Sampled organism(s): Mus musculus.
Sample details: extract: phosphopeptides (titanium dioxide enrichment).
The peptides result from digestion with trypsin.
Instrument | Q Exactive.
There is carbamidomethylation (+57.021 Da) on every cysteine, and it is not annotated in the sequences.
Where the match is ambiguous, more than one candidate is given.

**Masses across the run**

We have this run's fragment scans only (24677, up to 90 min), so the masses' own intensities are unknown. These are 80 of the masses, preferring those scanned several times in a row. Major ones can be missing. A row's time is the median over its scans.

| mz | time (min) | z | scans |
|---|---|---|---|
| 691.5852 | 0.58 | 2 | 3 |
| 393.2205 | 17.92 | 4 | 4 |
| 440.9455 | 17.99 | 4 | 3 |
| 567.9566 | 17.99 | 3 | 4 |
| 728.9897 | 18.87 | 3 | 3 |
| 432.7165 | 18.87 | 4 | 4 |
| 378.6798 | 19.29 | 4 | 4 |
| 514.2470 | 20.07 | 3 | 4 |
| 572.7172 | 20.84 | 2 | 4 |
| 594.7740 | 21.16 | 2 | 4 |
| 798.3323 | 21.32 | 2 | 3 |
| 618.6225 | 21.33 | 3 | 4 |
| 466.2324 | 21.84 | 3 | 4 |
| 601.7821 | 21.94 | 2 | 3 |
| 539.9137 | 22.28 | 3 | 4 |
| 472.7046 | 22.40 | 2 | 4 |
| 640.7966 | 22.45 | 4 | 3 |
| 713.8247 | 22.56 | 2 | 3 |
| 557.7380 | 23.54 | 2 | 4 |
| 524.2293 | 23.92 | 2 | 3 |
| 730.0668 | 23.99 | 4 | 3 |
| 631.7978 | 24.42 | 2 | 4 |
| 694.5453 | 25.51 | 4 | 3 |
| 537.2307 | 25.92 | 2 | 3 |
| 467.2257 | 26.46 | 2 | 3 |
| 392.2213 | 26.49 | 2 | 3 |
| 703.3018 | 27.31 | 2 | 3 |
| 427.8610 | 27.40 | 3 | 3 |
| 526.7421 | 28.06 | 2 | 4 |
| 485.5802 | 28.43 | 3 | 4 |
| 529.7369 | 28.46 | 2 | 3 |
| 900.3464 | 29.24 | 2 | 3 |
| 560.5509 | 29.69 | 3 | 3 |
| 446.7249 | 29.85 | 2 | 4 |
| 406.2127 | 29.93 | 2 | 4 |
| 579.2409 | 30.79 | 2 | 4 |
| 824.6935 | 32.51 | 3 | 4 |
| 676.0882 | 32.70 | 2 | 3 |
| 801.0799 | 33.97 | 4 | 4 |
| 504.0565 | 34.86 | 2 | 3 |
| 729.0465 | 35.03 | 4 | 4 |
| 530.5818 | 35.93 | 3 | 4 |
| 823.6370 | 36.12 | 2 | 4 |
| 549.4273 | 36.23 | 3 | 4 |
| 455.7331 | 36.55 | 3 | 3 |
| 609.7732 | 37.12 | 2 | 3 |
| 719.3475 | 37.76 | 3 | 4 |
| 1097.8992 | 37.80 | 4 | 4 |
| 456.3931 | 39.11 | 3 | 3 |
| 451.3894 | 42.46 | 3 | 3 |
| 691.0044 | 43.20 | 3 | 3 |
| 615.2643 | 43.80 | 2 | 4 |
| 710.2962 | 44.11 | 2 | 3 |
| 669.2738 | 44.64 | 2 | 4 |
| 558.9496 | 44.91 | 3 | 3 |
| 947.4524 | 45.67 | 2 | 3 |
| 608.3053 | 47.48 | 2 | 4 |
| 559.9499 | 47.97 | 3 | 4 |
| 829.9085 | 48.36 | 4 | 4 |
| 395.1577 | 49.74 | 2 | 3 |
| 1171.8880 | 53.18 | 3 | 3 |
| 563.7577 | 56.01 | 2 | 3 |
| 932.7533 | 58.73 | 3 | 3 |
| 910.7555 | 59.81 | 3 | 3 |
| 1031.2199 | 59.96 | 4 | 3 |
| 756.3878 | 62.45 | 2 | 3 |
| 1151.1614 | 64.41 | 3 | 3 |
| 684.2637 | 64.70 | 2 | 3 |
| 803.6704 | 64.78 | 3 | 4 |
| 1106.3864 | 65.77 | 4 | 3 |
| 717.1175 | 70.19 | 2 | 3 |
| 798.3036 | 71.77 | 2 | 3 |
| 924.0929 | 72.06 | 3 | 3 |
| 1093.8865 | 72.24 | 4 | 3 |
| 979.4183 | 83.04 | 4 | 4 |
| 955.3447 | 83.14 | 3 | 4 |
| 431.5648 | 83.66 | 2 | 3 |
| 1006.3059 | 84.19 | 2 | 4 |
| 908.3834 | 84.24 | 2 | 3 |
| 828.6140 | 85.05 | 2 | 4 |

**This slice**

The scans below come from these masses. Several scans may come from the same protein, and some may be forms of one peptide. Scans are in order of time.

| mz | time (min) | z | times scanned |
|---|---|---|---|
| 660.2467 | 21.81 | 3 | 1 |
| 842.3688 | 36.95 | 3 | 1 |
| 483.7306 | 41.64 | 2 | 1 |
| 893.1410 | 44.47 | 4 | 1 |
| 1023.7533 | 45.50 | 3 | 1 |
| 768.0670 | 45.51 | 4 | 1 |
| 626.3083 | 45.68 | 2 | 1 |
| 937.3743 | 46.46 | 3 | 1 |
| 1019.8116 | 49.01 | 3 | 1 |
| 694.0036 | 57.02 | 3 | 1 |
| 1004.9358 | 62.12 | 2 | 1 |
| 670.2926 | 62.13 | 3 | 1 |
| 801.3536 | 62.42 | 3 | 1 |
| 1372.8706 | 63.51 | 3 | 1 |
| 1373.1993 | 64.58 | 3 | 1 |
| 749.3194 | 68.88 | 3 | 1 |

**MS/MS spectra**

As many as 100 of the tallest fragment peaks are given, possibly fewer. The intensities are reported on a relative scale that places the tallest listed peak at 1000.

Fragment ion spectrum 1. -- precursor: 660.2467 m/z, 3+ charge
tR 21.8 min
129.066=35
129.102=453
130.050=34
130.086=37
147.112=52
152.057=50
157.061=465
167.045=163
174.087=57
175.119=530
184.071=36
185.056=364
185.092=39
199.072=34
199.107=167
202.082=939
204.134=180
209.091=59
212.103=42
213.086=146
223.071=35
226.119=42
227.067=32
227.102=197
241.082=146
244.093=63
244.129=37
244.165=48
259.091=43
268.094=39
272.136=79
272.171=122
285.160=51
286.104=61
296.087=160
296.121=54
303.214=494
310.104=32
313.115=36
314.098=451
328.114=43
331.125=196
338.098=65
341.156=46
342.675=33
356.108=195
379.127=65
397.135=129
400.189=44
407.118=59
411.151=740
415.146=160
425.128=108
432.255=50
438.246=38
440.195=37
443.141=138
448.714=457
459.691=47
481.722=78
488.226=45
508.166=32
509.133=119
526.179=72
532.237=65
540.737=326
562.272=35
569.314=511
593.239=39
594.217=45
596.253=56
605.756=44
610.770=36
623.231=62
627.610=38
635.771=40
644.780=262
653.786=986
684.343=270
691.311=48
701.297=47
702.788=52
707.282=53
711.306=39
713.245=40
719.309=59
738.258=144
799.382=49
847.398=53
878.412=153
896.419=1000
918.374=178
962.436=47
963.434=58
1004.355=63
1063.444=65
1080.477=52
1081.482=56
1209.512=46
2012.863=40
Peptide candidates:
  SNEEDPES(ph)DPDDHEKR (0.99)
Source protein: Intron Large complex component GCFC2 (Gcfc2, Q8BKT3)
Peak labels: a2+ 174.09, y1+ 175.12, b2-H2O+ 184.07, b2-NH3+ 185.06, int DP-CO 185.09, int PE-CO 199.11, b2+ 202.08, int PE-H2O 209.09, int DP 213.09, int PE 227.10, int EE-H2O 241.08, int NE 244.09, int EE 259.09, y4++ 285.16, y2+ 303.21, b3-H2O+ 313.12, b3-NH3+ 314.10, int DPD 328.11, b3+ 331.13, y5++ 342.68, y6++ 400.19, y3+ 432.26, b4-NH3+ 443.14, y7++ 448.71, y9-H3PO4++ 540.74, y4+ 569.31, int PDDHE 594.22, y11-H3PO4++ 653.79, y5+ 684.34, y12-H3PO4++ 711.31, y7-H2O+ 878.41, y7+ 896.42, y9-H3PO4+ 1080.48, y9-H3PO4+ iso1 1081.48, y10-H3PO4+ 1209.51

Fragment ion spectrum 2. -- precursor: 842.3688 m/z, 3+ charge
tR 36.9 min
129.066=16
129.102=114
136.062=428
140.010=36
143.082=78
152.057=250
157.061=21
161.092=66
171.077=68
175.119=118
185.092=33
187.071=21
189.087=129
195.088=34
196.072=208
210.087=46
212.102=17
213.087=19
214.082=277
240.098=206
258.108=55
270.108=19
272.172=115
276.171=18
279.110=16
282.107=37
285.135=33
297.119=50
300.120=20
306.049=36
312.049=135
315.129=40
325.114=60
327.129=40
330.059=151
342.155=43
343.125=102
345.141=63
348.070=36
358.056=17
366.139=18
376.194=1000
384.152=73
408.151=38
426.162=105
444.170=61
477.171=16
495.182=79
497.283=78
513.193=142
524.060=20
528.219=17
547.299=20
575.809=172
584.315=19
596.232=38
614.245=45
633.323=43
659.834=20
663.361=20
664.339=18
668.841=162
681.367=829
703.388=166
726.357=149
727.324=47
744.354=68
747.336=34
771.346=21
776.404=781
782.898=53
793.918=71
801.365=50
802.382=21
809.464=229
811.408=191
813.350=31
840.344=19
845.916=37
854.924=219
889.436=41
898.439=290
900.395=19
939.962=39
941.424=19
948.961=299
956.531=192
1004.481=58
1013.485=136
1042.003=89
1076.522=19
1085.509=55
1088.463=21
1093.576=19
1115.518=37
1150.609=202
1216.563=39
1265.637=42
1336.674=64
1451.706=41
Peptide candidates:
  STS(ph)SGETSSGLDADGHFKPSPQPR (0.80)
  STSS(ph)GETSSGLDADGHFKPSPQPR (0.05)
  S(ph)TSSGETSSGLDADGHFKPSPQPR (0.05)
  ST(ph)SSGETSSGLDADGHFKPSPQPR (0.05)
Source protein: Microtubule-associated protein 9 (Map9, Q3TRR0)
Peak labels, assuming the first: a2+ 161.09, b2-H2O+ 171.08, y1+ 175.12, int PS 185.09, int GE 187.07, b2+ 189.09, int GH 195.09, b3-H3PO4+ 258.11, y2+ 272.17, int FK 276.17, int HF 285.14, int GHF 342.16, b4-H3PO4+ 345.14, y4+ 497.28, y9++ 547.30, y10++ 575.81, y5+ 584.32, y11++ 633.32, y12-H2O++ 659.83, y6-H2O+ 663.36, y6-NH3+ 664.34, y12++ 668.84, y6+ 681.37, y13++ 726.36, y14++ 782.90, y7+ 809.46, y15++ 811.41, y16-H2O++ 845.92, y16++ 854.92, y17-H2O++ 889.44, y17++ 898.44, y18-H2O++ 939.96, y18++ 948.96, y8+ 956.53, y19-H2O++ 1004.48, y19++ 1013.49, y20++ 1042.00, y21++ 1085.51, y10+ 1150.61, y11+ 1265.64, y12+ 1336.67, y13+ 1451.71

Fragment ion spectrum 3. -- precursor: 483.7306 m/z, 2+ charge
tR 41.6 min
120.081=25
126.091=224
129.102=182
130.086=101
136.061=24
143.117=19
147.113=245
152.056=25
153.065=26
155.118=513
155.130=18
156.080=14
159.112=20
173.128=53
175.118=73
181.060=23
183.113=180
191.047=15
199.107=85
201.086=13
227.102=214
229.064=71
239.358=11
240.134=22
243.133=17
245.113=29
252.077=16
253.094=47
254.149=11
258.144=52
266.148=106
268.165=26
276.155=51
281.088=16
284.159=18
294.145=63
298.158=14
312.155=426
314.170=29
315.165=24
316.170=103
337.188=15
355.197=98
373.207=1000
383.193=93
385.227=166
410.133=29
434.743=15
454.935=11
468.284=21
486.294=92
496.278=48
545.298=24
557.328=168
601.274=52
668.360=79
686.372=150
Peptide candidates:
  S(ph)LEAIPEK (0.99)
Source protein: Inactive phospholipase C-like protein 2 (Plcl2, Q8K394)
Peak labels: y1-H2O+ 129.10, y1-NH3+ 130.09, y1+ 147.11, b2-H3PO4+ 183.11, int PE-CO 199.11, int EA 201.09, int PE 227.10, int LE 243.13, a2+ 253.09, y2-H2O+ 258.14, y2+ 276.16, b2+ 281.09, b3-H3PO4+ 312.16, int LEA 314.17, y3-H2O+ 355.20, y3+ 373.21, b4-H3PO4+ 383.19, b3+ 410.13, precursor-H3PO4++ 434.74, y4-H2O+ 468.28, y4+ 486.29, b5-H3PO4+ 496.28, y5+ 557.33, y6-H2O+ 668.36, y6+ 686.37

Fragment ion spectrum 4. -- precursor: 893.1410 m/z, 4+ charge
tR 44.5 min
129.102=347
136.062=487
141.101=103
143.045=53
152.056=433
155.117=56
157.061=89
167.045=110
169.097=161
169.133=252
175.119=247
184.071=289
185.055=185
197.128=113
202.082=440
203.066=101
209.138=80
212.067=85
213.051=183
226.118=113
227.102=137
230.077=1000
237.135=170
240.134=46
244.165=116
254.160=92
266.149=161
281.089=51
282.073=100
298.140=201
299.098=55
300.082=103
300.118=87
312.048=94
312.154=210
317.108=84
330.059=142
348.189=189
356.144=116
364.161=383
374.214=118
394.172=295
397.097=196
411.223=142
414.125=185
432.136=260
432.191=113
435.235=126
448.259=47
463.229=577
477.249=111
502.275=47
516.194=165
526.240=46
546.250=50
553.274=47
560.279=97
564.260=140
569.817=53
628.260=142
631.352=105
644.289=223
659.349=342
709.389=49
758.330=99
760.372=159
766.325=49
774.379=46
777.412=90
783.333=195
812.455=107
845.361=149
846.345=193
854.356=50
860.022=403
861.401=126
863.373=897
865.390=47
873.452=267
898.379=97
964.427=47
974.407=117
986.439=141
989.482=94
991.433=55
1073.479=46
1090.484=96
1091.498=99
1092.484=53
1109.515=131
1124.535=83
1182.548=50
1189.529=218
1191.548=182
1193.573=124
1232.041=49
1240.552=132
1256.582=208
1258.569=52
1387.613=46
Peptide candidates:
  NDSDPVPEHVPAELPEEKTES(ph)PTQPSDTDKNS (0.90)
  NDSDPVPEHVPAELPEEKT(ph)ESPTQPSDTDKNS (0.10)
Source protein: U3 small nucleolar RNA-associated protein 15 homolog (Utp15, Q8C7V3)
Peak labels, assuming the first: a2+ 202.08, y2-NH3+ 203.07, b2-H2O+ 212.07, b2-NH3+ 213.05, b2+ 230.08, int PAE 298.14, b3-H2O+ 299.10, b3-NH3+ 300.08, int SDP 300.12, int DPV 312.15, b3+ 317.11, y3+ 348.19, int PEE 356.14, int PEH 364.16, int PAEL 411.22, b4-H2O+ 414.13, b4+ 432.14, y8++ 432.19, int VPEH 463.23, int PSDTD 516.19, y5-H2O+ 546.25, int PVPEH 560.28, y5+ 564.26, b6+ 628.26, int PSDTDK 644.29, int PVPEHV 659.35, y7+ 766.33, y8-H2O+ 845.36, y8-NH3+ 846.35, b8+ 854.36, y8+ 863.37, b26+++ 964.43, y9-NH3+ 974.41, y18-H3PO4++ 986.44, y9+ 991.43, b10+ 1090.48, y10+ 1092.48, y11+ 1189.53, y22-H3PO4++ 1191.55, y22-NH3++ 1232.04, y22++ 1240.55, b12+ 1258.57, b13+ 1387.61

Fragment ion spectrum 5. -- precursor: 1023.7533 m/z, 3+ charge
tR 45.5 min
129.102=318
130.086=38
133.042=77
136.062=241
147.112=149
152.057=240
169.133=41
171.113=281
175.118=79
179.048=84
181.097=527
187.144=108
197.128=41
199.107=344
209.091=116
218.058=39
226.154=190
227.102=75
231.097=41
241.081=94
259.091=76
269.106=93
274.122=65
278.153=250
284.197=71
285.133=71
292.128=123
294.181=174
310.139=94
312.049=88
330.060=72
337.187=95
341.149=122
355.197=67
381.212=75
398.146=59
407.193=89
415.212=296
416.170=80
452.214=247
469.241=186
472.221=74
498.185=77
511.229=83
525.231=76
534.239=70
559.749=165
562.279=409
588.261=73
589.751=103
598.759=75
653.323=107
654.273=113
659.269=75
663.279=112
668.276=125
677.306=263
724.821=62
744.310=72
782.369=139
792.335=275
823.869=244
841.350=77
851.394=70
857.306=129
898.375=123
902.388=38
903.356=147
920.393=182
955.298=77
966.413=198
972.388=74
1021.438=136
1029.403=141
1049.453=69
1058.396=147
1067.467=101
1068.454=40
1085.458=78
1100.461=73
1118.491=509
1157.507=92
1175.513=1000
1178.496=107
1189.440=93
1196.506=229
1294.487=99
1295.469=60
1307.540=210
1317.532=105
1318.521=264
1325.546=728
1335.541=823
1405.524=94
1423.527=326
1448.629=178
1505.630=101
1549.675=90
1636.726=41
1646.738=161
Peptide candidates:
  KPENPSES(ph)DTEEPTICGPTQDDFHMK (0.85)
  KPENPSESDT(ph)EEPTICGPTQDDFHMK (0.10)
Source protein: Protein SAAL1 (Saal1, Q9D2C2)
Peak labels, assuming the first: y1-H2O+ 129.10, y1-NH3+ 130.09, imm C(cam) 133.04, y1+ 147.11, int PT-CO 171.11, int PT-H2O 181.10, int PT 199.11, int PE-H2O 209.09, int CG 218.06, b2+ 226.15, int PE 227.10, int TE 231.10, int EE-H2O 241.08, int EE 259.09, int HM 269.11, int IC 274.12, y2+ 278.15, int FH 285.13, b3-H2O+ 337.19, b3+ 355.20, y3+ 415.21, b4-NH3+ 452.21, b4+ 469.24, int PTIC 472.22, y8++ 511.23, int PENPS 525.23, b10-H3PO4++ 534.24, y9++ 559.75, y4+ 562.28, y10++ 588.26, b11-H3PO4++ 598.76, b6+ 653.32, int PENPSE 654.27, y11-H2O++ 659.27, b12-H3PO4++ 663.28, y11++ 668.28, y5+ 677.31, y12++ 724.82, b7+ 782.37, y6+ 792.34, y14++ 823.87, b8-H3PO4+ 851.39, y7-H2O+ 902.39, y7+ 920.39, b9-H3PO4+ 966.41, y8+ 1021.44, b10-H3PO4+ 1067.47, y9+ 1118.49, y10-H2O+ 1157.51, y10+ 1175.51, b11-H3PO4+ 1196.51, b11+ 1294.49, y11-H2O+ 1317.53, y11-NH3+ 1318.52, b12-H3PO4+ 1325.55, y11+ 1335.54, b12-H2O+ 1405.52, b12+ 1423.53, y12+ 1448.63, y13+ 1549.68, b15-H3PO4+ 1636.73, y14+ 1646.74

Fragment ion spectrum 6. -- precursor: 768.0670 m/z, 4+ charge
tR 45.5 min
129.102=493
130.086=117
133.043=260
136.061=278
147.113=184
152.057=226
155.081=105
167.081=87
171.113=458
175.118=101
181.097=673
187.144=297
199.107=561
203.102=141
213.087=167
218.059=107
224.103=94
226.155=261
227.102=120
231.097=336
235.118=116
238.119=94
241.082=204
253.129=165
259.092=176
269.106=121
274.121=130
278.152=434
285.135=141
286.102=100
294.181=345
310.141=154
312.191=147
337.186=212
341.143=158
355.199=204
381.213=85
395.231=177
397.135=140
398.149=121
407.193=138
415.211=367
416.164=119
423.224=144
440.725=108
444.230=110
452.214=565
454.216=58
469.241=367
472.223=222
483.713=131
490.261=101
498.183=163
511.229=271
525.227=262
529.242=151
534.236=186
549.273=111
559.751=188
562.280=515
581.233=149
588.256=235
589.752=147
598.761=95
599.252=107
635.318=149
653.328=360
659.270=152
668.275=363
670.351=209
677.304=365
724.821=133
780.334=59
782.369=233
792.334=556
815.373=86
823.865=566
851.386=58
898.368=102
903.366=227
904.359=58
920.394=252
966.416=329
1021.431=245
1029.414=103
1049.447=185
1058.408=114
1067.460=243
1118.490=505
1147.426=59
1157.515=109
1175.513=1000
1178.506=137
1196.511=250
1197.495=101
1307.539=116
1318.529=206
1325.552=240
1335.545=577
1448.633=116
Same neutral mass as scan 5, at another charge and at about the same time. Recurring here: that scan's y9++, y10+, y10++, y11+, y11++, y12+, y12++ and y14++.
Peptide candidates:
  KPENPSES(ph)DTEEPTICGPTQDDFHMK (0.95)
Source protein: Protein SAAL1 (Saal1, Q9D2C2)
Peak labels: y1-H2O+ 129.10, y1-NH3+ 130.09, imm C(cam) 133.04, y1+ 147.11, int GP 155.08, int PT-CO 171.11, int PT-H2O 181.10, int PT 199.11, int TE-CO 203.10, int TE-H2O 213.09, int CG 218.06, b2+ 226.16, int PE 227.10, int TE 231.10, int EE-H2O 241.08, int EE 259.09, int HM 269.11, int IC 274.12, y2+ 278.15, int FH 285.14, int PTI-H2O 294.18, int PTI 312.19, b3-H2O+ 337.19, int PEN 341.14, b3+ 355.20, y3+ 415.21, b4-NH3+ 452.21, b4+ 469.24, int PTIC 472.22, b9-H3PO4++ 483.71, y8++ 511.23, int PENPS 525.23, int PTICG 529.24, b10-H3PO4++ 534.24, b5-NH3+ 549.27, y9++ 559.75, y4+ 562.28, y10++ 588.26, b11-H3PO4++ 598.76, b6-H2O+ 635.32, b6+ 653.33, y11-H2O++ 659.27, y11++ 668.28, y5+ 677.30, y12++ 724.82, b7+ 782.37, y6+ 792.33, y14++ 823.87, b8-H3PO4+ 851.39, y7-NH3+ 903.37, y7+ 920.39, b9-H3PO4+ 966.42, y8+ 1021.43, b10-H3PO4+ 1067.46, y9+ 1118.49, b10-H2O+ 1147.43, y10-H2O+ 1157.52, y10+ 1175.51, b11-H3PO4+ 1196.51, y11-NH3+ 1318.53, b12-H3PO4+ 1325.55, y11+ 1335.55, y12+ 1448.63

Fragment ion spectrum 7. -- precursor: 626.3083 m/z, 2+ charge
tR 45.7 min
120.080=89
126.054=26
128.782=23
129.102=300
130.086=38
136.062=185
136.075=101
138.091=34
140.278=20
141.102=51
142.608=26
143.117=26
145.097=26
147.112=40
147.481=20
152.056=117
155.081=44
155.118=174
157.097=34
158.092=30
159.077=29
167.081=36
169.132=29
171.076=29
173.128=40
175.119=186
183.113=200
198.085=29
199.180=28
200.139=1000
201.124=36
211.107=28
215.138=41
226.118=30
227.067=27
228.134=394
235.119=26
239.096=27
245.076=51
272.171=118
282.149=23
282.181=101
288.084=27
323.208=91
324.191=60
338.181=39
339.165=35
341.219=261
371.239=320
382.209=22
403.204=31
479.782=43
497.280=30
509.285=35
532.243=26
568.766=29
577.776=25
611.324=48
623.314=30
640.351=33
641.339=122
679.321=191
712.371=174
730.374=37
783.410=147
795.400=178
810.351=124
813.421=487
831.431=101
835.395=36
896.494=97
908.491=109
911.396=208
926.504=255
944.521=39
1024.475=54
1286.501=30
Peptide candidates:
  NLLTANSS(ph)PVR (0.75)
  NLLTANS(ph)SPVR (0.25)
Source protein: U3 small nucleolar RNA-associated protein 14 homolog B (Utp14b, Q6EJB6)
Peak labels, assuming the first: y1-NH3+ 158.09, y1+ 175.12, a2+ 200.14, b2-NH3+ 211.11, int LT 215.14, b2+ 228.13, b3-H2O+ 323.21, b3-NH3+ 324.19, b3+ 341.22, y3+ 371.24, y6-H3PO4+ 641.34, y7-H3PO4+ 712.37, b8-H3PO4+ 783.41, y7+ 810.35, y8-H3PO4+ 813.42, y8+ 911.40, y9-H3PO4+ 926.50, y9+ 1024.48

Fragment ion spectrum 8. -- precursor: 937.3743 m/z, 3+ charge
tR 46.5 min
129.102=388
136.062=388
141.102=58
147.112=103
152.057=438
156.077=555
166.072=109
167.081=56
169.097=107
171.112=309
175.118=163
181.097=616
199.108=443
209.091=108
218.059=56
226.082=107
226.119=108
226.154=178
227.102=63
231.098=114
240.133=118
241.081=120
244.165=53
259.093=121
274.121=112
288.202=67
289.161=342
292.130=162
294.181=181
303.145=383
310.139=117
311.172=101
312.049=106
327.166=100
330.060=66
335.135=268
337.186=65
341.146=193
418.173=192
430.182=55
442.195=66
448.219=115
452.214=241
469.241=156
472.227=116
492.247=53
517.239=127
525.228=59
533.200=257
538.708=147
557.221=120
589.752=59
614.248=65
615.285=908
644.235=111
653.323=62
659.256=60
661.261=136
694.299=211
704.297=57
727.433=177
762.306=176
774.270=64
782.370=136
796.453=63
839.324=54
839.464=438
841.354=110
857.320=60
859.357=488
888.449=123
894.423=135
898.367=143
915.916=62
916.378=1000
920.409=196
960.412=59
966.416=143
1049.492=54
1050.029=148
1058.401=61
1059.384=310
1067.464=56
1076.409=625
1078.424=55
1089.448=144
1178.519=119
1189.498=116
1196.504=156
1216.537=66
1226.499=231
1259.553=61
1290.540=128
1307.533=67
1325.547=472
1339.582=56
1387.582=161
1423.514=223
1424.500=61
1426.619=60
Against scan 5, the neutral mass is about 259.14 Da lighter. Recurring here: scan 5's b2+, b4+, b6+, b7+ and b12+. Shifted by that mass: scan 5's y3+ to 156.08 (y1+ here), y4+ to 303.15 (y2+ here), y5+ to 418.17 (y3+ here), y6+ to 533.20 (y4+ here), y7+ to 661.26 (y5+ here).
Peptide candidates:
  KPENPSES(ph)DTEEPTICGPTQDDFH (0.90)
  KPENPSESDT(ph)EEPTICGPTQDDFH (0.10)
Source protein: Protein SAAL1 (Saal1, Q9D2C2)
Peak labels, assuming the first: y1+ 156.08, b3-H2O++ 169.10, int PT-CO 171.11, int PT-H2O 181.10, int PT 199.11, int PE-H2O 209.09, int CG 218.06, b4-H2O++ 226.12, b2+ 226.15, int PE 227.10, int TE 231.10, int EE-H2O 241.08, int EE 259.09, int IC 274.12, y2+ 303.15, b6++ 327.17, b3-H2O+ 337.19, int PEN 341.15, y3+ 418.17, y7++ 430.18, int PTQD 442.20, b4-NH3+ 452.21, b4+ 469.24, int PENPS 525.23, y4+ 533.20, y9++ 538.71, int PTQDD 557.22, y5-NH3+ 644.24, b6+ 653.32, y5+ 661.26, y12++ 694.30, y6+ 762.31, b7+ 782.37, y7-H2O+ 841.35, y7+ 859.36, y8-H2O+ 898.37, y8+ 916.38, b9-H3PO4+ 966.42, y9-H2O+ 1058.40, y9-NH3+ 1059.38, b10-H3PO4+ 1067.46, y9+ 1076.41, y10+ 1189.50, b11-H3PO4+ 1196.50, y11+ 1290.54, b12-H3PO4+ 1325.55, y12+ 1387.58, b12+ 1423.51

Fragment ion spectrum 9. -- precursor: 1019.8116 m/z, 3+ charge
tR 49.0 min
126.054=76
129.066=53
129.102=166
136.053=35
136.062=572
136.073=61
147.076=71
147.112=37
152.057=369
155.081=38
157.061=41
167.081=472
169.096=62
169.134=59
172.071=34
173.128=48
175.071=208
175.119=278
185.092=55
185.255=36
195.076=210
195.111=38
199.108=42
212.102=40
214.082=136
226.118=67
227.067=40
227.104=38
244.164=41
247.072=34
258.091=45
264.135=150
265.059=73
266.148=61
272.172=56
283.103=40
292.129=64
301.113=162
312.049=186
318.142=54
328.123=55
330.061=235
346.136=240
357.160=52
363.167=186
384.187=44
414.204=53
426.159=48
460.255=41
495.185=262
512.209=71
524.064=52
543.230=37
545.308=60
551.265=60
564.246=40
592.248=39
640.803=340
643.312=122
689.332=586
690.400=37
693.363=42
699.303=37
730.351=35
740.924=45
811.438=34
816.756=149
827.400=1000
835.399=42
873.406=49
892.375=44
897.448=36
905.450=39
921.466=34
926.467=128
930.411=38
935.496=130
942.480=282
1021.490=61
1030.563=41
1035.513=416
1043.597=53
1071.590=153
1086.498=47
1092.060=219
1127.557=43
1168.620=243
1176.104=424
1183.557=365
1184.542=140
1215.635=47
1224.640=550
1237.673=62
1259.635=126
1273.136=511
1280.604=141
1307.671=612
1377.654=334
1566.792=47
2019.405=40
Peptide candidates:
  SSGNPS(ph)PPALGEGPRPVPPPCVPSGGGAPER (0.99)
Source protein: Tetratricopeptide repeat protein 9A (Ttc9, Q3V038)
Peak labels: int GA 129.07, a2+ 147.08, int GP 155.08, b2-H2O+ 157.06, int PS-H2O 167.08, int PA 169.10, int GN 172.07, b2+ 175.07, y1+ 175.12, int PS 185.09, int PP 195.11, int PE-CO 199.11, int NP 212.10, b3-H2O+ 214.08, int GAP 226.12, int PE 227.10, int PC 258.09, int PS(ph) 265.06, int PPA 266.15, a4+ 318.14, b4-H2O+ 328.12, b4+ 346.14, y8-NH3++ 357.16, y3-NH3+ 384.19, y9++ 414.20, b5-NH3+ 426.16, b6-H3PO4+ 512.21, int PPPCV 551.27, y13++ 640.80, y7+ 643.31, y14++ 689.33, y8+ 730.35, y9+ 827.40, y18-NH3++ 905.45, y10+ 926.47, y19++ 942.48, y21++ 1035.51, y11+ 1086.50, y22++ 1092.06, y24++ 1176.10, y12+ 1183.56, y13+ 1280.60, y27-H3PO4++ 1307.67, y14+ 1377.65

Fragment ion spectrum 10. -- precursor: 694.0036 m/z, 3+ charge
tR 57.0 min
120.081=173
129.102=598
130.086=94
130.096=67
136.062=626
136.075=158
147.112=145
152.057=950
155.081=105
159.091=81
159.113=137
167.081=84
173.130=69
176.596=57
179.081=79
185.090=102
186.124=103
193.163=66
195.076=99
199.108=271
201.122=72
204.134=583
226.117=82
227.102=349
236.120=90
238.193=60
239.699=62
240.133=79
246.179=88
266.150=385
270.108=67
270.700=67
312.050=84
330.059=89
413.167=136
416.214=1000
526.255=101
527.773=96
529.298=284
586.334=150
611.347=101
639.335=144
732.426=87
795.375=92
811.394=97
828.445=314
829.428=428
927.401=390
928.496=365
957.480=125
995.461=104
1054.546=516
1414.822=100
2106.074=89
Peptide candidates:
  KQFS(ph)LENVPEGELLPDGK (0.99)
Source protein: NEDD4-binding protein 1 (N4bp1, Q6A037)
Peak labels: b2-H2O++ 120.08, y1-H2O+ 129.10, y1-NH3+ 130.09, y1+ 147.11, y2-H2O+ 186.12, int PE-CO 199.11, y2+ 204.13, int PE 227.10, b2-NH3+ 240.13, int PDG 270.11, int PEGE 413.17, y4+ 416.21, y10++ 527.77, y5+ 529.30, b5-H3PO4+ 586.33, int PEGELL 639.34, y8+ 828.45, b7-H3PO4+ 829.43, b7+ 927.40, b8-H3PO4+ 928.50, y9+ 957.48, y10+ 1054.55

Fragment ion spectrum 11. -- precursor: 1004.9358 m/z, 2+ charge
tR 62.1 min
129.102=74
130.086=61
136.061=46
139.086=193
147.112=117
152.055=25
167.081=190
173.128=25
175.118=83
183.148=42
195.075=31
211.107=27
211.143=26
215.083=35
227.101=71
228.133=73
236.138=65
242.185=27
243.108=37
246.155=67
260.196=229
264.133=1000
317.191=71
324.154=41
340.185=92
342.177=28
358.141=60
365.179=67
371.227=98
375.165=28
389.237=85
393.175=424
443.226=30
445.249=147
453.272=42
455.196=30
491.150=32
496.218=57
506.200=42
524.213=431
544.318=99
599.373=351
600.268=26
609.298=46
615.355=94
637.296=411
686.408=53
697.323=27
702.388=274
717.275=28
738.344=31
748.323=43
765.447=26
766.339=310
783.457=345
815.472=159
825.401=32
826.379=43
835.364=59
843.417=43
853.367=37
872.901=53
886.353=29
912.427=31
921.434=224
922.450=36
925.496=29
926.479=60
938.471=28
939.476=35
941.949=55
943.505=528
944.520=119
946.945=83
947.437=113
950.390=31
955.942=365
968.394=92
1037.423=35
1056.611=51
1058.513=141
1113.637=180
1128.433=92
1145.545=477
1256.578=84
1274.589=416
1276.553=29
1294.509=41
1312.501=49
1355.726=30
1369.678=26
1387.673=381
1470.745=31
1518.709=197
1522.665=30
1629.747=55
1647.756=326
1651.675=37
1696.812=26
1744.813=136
Peptide candidates:
  S(ph)PPEMLESDCPSPLELK (0.99)
Source protein: Dual specificity calcium/calmodulin-dependent 3',5'-cyclic nucleotide phosphodiesterase 1B (Pde1b, Q01065)
Peak labels: y1-H2O+ 129.10, y1-NH3+ 130.09, y1+ 147.11, b2-H3PO4+ 167.08, int PL-CO 183.15, int PL 211.14, int PE 227.10, y2-H2O+ 242.19, y2+ 260.20, b3-H3PO4+ 264.13, int PPE 324.15, int PLE 340.19, int PEM 358.14, y3-H2O+ 371.23, y3+ 389.24, b4-H3PO4+ 393.18, int PLEL 453.27, int PPEM 455.20, b4+ 491.15, b5-H3PO4+ 524.21, y5+ 599.37, int PEMLE 600.27, b6-H3PO4+ 637.30, y6+ 686.41, int PPEMLE 697.32, y7-H2O+ 765.45, b7-H3PO4+ 766.34, y7+ 783.46, b8-H3PO4+ 853.37, y15++ 872.90, y16-H2O++ 912.43, y16++ 921.43, precursor-H3PO4++ 955.94, b9-H3PO4+ 968.39, y9+ 1058.51, b10-H3PO4+ 1128.43, y10+ 1145.55, y11-H2O+ 1256.58, y11+ 1274.59, b12-H3PO4+ 1312.50, y12+ 1387.67, y13+ 1518.71, y14-H2O+ 1629.75, y14+ 1647.76, y15+ 1744.81

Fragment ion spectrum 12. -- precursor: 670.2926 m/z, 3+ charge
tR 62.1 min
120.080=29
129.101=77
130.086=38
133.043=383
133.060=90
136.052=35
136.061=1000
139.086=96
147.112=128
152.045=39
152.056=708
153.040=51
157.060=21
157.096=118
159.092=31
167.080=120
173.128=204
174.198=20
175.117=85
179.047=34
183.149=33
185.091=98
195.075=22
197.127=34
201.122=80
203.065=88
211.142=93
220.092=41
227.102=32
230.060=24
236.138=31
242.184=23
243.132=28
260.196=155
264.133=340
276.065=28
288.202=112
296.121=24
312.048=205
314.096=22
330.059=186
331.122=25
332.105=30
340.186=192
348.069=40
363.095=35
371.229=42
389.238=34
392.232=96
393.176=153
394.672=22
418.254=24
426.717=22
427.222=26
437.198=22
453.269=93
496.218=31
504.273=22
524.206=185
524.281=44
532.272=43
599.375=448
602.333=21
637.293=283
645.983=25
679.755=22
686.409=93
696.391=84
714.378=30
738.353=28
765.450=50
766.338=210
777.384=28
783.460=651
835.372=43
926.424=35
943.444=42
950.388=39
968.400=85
The same neutral mass as scan 11, at another charge and at about the same time. The peaks in common include scan 11's y1+, y2+, y3+, y5+, y6+ and y7+.
Peptide candidates:
  S(ph)PPEMLESDCPSPLELK (0.98)
Source protein: Dual specificity calcium/calmodulin-dependent 3',5'-cyclic nucleotide phosphodiesterase 1B (Pde1b, Q01065)
Peak labels: y1-H2O+ 129.10, y1-NH3+ 130.09, imm C(cam) 133.04, y1+ 147.11, b2-H3PO4+ 167.08, y2-H2O+ 242.18, y2+ 260.20, b3-H3PO4+ 264.13, int ESD-H2O 314.10, int ESD 332.11, int PLE 340.19, int SDC 363.10, y3-H2O+ 371.23, y3+ 389.24, y7++ 392.23, b4-H3PO4+ 393.18, int PLEL 453.27, y5+ 599.38, b6-H3PO4+ 637.29, y6+ 686.41, y7-H2O+ 765.45, b7-H3PO4+ 766.34, y7+ 783.46, b9-H3PO4+ 968.40

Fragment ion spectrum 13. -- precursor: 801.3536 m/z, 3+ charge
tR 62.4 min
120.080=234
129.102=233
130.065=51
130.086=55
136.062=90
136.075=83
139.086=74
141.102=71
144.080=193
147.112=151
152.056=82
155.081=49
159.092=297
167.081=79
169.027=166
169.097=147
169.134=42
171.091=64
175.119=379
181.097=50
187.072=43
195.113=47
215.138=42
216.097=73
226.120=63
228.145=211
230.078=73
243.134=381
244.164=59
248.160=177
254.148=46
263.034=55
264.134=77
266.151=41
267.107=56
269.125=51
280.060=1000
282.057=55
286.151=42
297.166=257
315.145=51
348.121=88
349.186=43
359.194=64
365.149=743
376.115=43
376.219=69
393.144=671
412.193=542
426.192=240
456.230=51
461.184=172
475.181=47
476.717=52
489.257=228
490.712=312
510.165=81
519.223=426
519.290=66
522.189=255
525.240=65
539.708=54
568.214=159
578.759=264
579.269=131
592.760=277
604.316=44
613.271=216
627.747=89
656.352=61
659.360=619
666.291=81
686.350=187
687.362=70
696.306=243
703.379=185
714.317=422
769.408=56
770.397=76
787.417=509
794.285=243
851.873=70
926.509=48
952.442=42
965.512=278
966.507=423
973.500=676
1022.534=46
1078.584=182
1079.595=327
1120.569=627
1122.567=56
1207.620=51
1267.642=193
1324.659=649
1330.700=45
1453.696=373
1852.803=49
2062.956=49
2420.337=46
Peptide candidates:
  RAS(ph)DSNTHEGFFWQGLWQR (0.98)
Source protein: F-box only protein 6 (Fbxo6, Q9QZN4)
Peak labels: imm F 120.08, imm W 159.09, y1+ 175.12, int EG 187.07, int NT 216.10, b2+ 228.15, int HE 267.11, y2-NH3+ 286.15, b3-H3PO4+ 297.17, int WQ 315.15, b4-H3PO4+ 412.19, b8-H3PO4++ 426.19, b8++ 475.18, y3+ 489.26, b9-H3PO4++ 490.71, b4+ 510.17, b10-H3PO4++ 519.22, b9++ 539.71, b10++ 568.21, b11-H3PO4++ 592.76, b6-H3PO4+ 613.27, y5+ 659.36, b12-H3PO4++ 666.29, b7-H3PO4+ 714.32, y6-NH3+ 770.40, y6+ 787.42, b7-H2O+ 794.29, b15-H3PO4++ 851.87, y7+ 973.50, y8+ 1120.57, y9+ 1267.64, y10+ 1324.66, y11+ 1453.70

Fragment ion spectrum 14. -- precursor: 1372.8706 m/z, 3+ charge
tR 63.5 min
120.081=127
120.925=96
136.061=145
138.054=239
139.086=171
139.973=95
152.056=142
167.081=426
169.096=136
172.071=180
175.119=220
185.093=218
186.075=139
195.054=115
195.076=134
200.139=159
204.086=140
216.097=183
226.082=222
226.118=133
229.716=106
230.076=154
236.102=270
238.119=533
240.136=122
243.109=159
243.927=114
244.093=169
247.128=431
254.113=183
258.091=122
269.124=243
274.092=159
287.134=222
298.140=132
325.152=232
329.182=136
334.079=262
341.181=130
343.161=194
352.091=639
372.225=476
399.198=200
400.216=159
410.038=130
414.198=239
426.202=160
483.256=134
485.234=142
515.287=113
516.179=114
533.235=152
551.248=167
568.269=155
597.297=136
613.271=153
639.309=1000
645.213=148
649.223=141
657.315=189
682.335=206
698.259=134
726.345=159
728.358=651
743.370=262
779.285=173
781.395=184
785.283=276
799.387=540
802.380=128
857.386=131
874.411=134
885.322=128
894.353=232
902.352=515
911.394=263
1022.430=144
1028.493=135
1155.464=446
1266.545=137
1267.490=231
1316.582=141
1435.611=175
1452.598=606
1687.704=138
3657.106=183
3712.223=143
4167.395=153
Peptide candidates:
  AASGITNQMSIDELS(ph)PCEEEAPSS(ph)PAEDEHNQNGNLD (0.65)
  AASGITNQMSIDELS(ph)PCEEEAPS(ph)SPAEDEHNQNGNLD (0.15)
  AASGITNQMS(ph)IDELSPCEEEAPSS(ph)PAEDEHNQNGNLD (0.05)
  something else (0.15)
Source protein: Dual specificity calcium/calmodulin-dependent 3',5'-cyclic nucleotide phosphodiesterase 1B (Pde1b, Q01065)
Peak labels, assuming the first: int ASG 216.10, y2+ 247.13, b4-H2O+ 269.12, b4+ 287.13, int EAP 298.14, int ITN 329.18, int PSS(ph)-H2O 334.08, y3-H2O+ 343.16, int PSS(ph) 352.09, a5+ 372.23, int NGNL 399.20, b5+ 400.22, b6-H2O+ 483.26, int PCEE 516.18, b7-H2O+ 597.30, int PCEEE 645.21, int PSS(ph)PAE 649.22, b8-NH3+ 726.35, b8+ 743.37, b9-NH3+ 857.39, b9+ 874.41, y16++ 902.35, y8+ 911.39, y9-H2O+ 1022.43, y10+ 1155.46, y11-NH3+ 1267.49, y13+ 1452.60

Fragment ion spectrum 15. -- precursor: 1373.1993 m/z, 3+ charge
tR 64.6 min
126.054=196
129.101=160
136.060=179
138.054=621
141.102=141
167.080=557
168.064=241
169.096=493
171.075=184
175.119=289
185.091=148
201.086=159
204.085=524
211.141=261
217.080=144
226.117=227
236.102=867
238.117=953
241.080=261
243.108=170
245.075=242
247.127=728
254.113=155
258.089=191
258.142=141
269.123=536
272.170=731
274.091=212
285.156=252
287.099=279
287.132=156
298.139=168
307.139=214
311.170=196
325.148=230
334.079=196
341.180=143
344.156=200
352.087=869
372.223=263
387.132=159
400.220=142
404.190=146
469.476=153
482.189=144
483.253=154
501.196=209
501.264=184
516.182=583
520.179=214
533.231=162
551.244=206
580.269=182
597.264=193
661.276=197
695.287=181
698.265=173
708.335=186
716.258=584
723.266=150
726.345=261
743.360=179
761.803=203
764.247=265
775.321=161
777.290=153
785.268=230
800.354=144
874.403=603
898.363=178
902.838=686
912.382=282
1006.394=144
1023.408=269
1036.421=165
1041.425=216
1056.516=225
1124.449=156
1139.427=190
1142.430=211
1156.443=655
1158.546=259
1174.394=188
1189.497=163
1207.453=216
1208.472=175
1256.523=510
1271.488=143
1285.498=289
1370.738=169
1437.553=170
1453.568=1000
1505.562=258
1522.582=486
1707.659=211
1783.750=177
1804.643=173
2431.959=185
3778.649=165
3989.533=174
Peptide candidates:
  AASGITNQMS(ph)IDELS(ph)PCEEEAPSSPAEDEHNQN(deam)GNLD (0.70)
  AASGITNQMS(ph)IDELS(ph)PCEEEAPSSPAEDEHNQNGN(deam)LD (0.15)
  something else (0.15)
Source protein: Dual specificity calcium/calmodulin-dependent 3',5'-cyclic nucleotide phosphodiesterase 1B (Pde1b, Q01065)
Peak labels, assuming the first: y2+ 247.13, int SGI 258.14, b4-H2O+ 269.12, int GNL 285.16, int N(deam)GN 287.10, b4+ 287.13, int EAP 298.14, int TNQ 344.16, a5+ 372.22, int PCE 387.13, b5+ 400.22, b6-H2O+ 483.25, b6+ 501.26, y5-NH3+ 516.18, y6+ 661.28, b8-NH3+ 726.35, b8+ 743.36, y14-H2O++ 761.80, y7+ 775.32, b9+ 874.40, y17++ 898.36, y8+ 912.38, b10-H2O+ 1023.41, b10+ 1041.43, b11-H3PO4+ 1056.52, y10-NH3+ 1139.43, y10+ 1156.44, y11+ 1285.50, y13+ 1453.57, y14-H2O+ 1522.58, y16-NH3+ 1707.66

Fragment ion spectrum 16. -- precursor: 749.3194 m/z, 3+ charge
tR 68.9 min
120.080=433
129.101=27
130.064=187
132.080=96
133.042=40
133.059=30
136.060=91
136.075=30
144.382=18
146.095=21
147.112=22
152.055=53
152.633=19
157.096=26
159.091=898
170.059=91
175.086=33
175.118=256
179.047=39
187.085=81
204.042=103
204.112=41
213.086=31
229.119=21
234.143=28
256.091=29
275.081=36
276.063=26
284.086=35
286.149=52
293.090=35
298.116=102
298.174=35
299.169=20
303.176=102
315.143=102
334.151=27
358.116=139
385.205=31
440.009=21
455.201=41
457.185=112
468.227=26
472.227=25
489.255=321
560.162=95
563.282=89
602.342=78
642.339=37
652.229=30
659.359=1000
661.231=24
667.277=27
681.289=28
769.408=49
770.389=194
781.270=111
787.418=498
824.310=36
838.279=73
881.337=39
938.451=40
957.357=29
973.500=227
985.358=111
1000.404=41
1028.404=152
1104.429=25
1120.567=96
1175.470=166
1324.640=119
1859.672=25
Peptide candidates:
  ASDS(ph)NTHEGFFWQGLWQR (0.40)
  AS(ph)DSNTHEGFFWQGLWQR (0.40)
  ASDSNT(ph)HEGFFWQGLWQR (0.20)
Source protein: F-box only protein 6 (Fbxo6, Q9QZN4)
Peak labels, assuming the first: imm F 120.08, imm W 159.09, y1+ 175.12, b3-H2O+ 256.09, y2-NH3+ 286.15, int QGL 299.17, y2+ 303.18, int WQ 315.14, int FW 334.15, y3-NH3+ 472.23, y3+ 489.26, y4+ 602.34, y5-NH3+ 642.34, y5+ 659.36, y6-NH3+ 770.39, y6+ 787.42, b8-H3PO4+ 824.31, b9-H3PO4+ 881.34, y7+ 973.50, b10-H3PO4+ 1028.40, y8+ 1120.57, b11-H3PO4+ 1175.47, y10+ 1324.64

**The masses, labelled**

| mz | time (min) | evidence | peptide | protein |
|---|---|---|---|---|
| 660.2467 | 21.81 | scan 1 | SNEEDPES(ph)DPDDHEKR | Gcfc2 |
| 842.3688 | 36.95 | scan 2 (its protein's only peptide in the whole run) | STS(ph)SGETSSGLDADGHFKPSPQPR (site uncertain) | Map9 (rests on one peptide) |
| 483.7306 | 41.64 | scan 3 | S(ph)LEAIPEK | Plcl2 |
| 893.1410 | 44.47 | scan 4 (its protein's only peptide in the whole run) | NDSDPVPEHVPAELPEEKTES(ph)PTQPSDTDKNS (site uncertain) | Utp15 (rests on one peptide) |
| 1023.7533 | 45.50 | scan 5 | KPENPSES(ph)DTEEPTICGPTQDDFHMK (site uncertain) | Saal1 |
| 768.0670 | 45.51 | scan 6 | KPENPSES(ph)DTEEPTICGPTQDDFHMK | Saal1 |
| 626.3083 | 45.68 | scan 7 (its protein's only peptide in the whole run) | NLLTANSS(ph)PVR (site uncertain) | Utp14b (rests on one peptide) |
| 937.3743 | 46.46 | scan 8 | KPENPSES(ph)DTEEPTICGPTQDDFH (site uncertain) | Saal1 |
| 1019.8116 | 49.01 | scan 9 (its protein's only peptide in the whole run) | SSGNPS(ph)PPALGEGPRPVPPPCVPSGGGAPER | Ttc9 (rests on one peptide) |
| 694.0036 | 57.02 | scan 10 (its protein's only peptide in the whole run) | KQFS(ph)LENVPEGELLPDGK | N4bp1 (rests on one peptide) |
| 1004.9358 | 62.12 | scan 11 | S(ph)PPEMLESDCPSPLELK | Pde1b |
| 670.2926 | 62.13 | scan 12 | S(ph)PPEMLESDCPSPLELK | Pde1b |
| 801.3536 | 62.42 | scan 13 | RAS(ph)DSNTHEGFFWQGLWQR | Fbxo6 |
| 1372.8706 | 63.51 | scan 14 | AASGITNQMSIDELS(ph)PCEEEAPSS(ph)PAEDEHNQNGNLD (site uncertain) | Pde1b |
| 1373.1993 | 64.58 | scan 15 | AASGITNQMS(ph)IDELS(ph)PCEEEAPSSPAEDEHNQN(deam)GNLD (uncertain) | Pde1b |
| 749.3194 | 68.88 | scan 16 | ASDS(ph)NTHEGFFWQGLWQR (site uncertain) | Fbxo6 |

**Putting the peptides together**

- Scans 5, 6 and 8: 2 peptides of Protein SAAL1 (Saal1, Q9D2C2). These scans cover residues 369-394 of its 474 residues.
- Scans 11, 12, 14 and 15: 2 peptides of Dual specificity calcium/calmodulin-dependent 3',5'-cyclic nucleotide phosphodiesterase 1B (Pde1b, Q01065). These scans cover residues 7-23 and 499-535 of its 535 residues.
- Scans 13 and 16: 2 peptides of F-box only protein 6 (Fbxo6, Q9QZN4). These scans cover residues 274-292 of its 295 residues.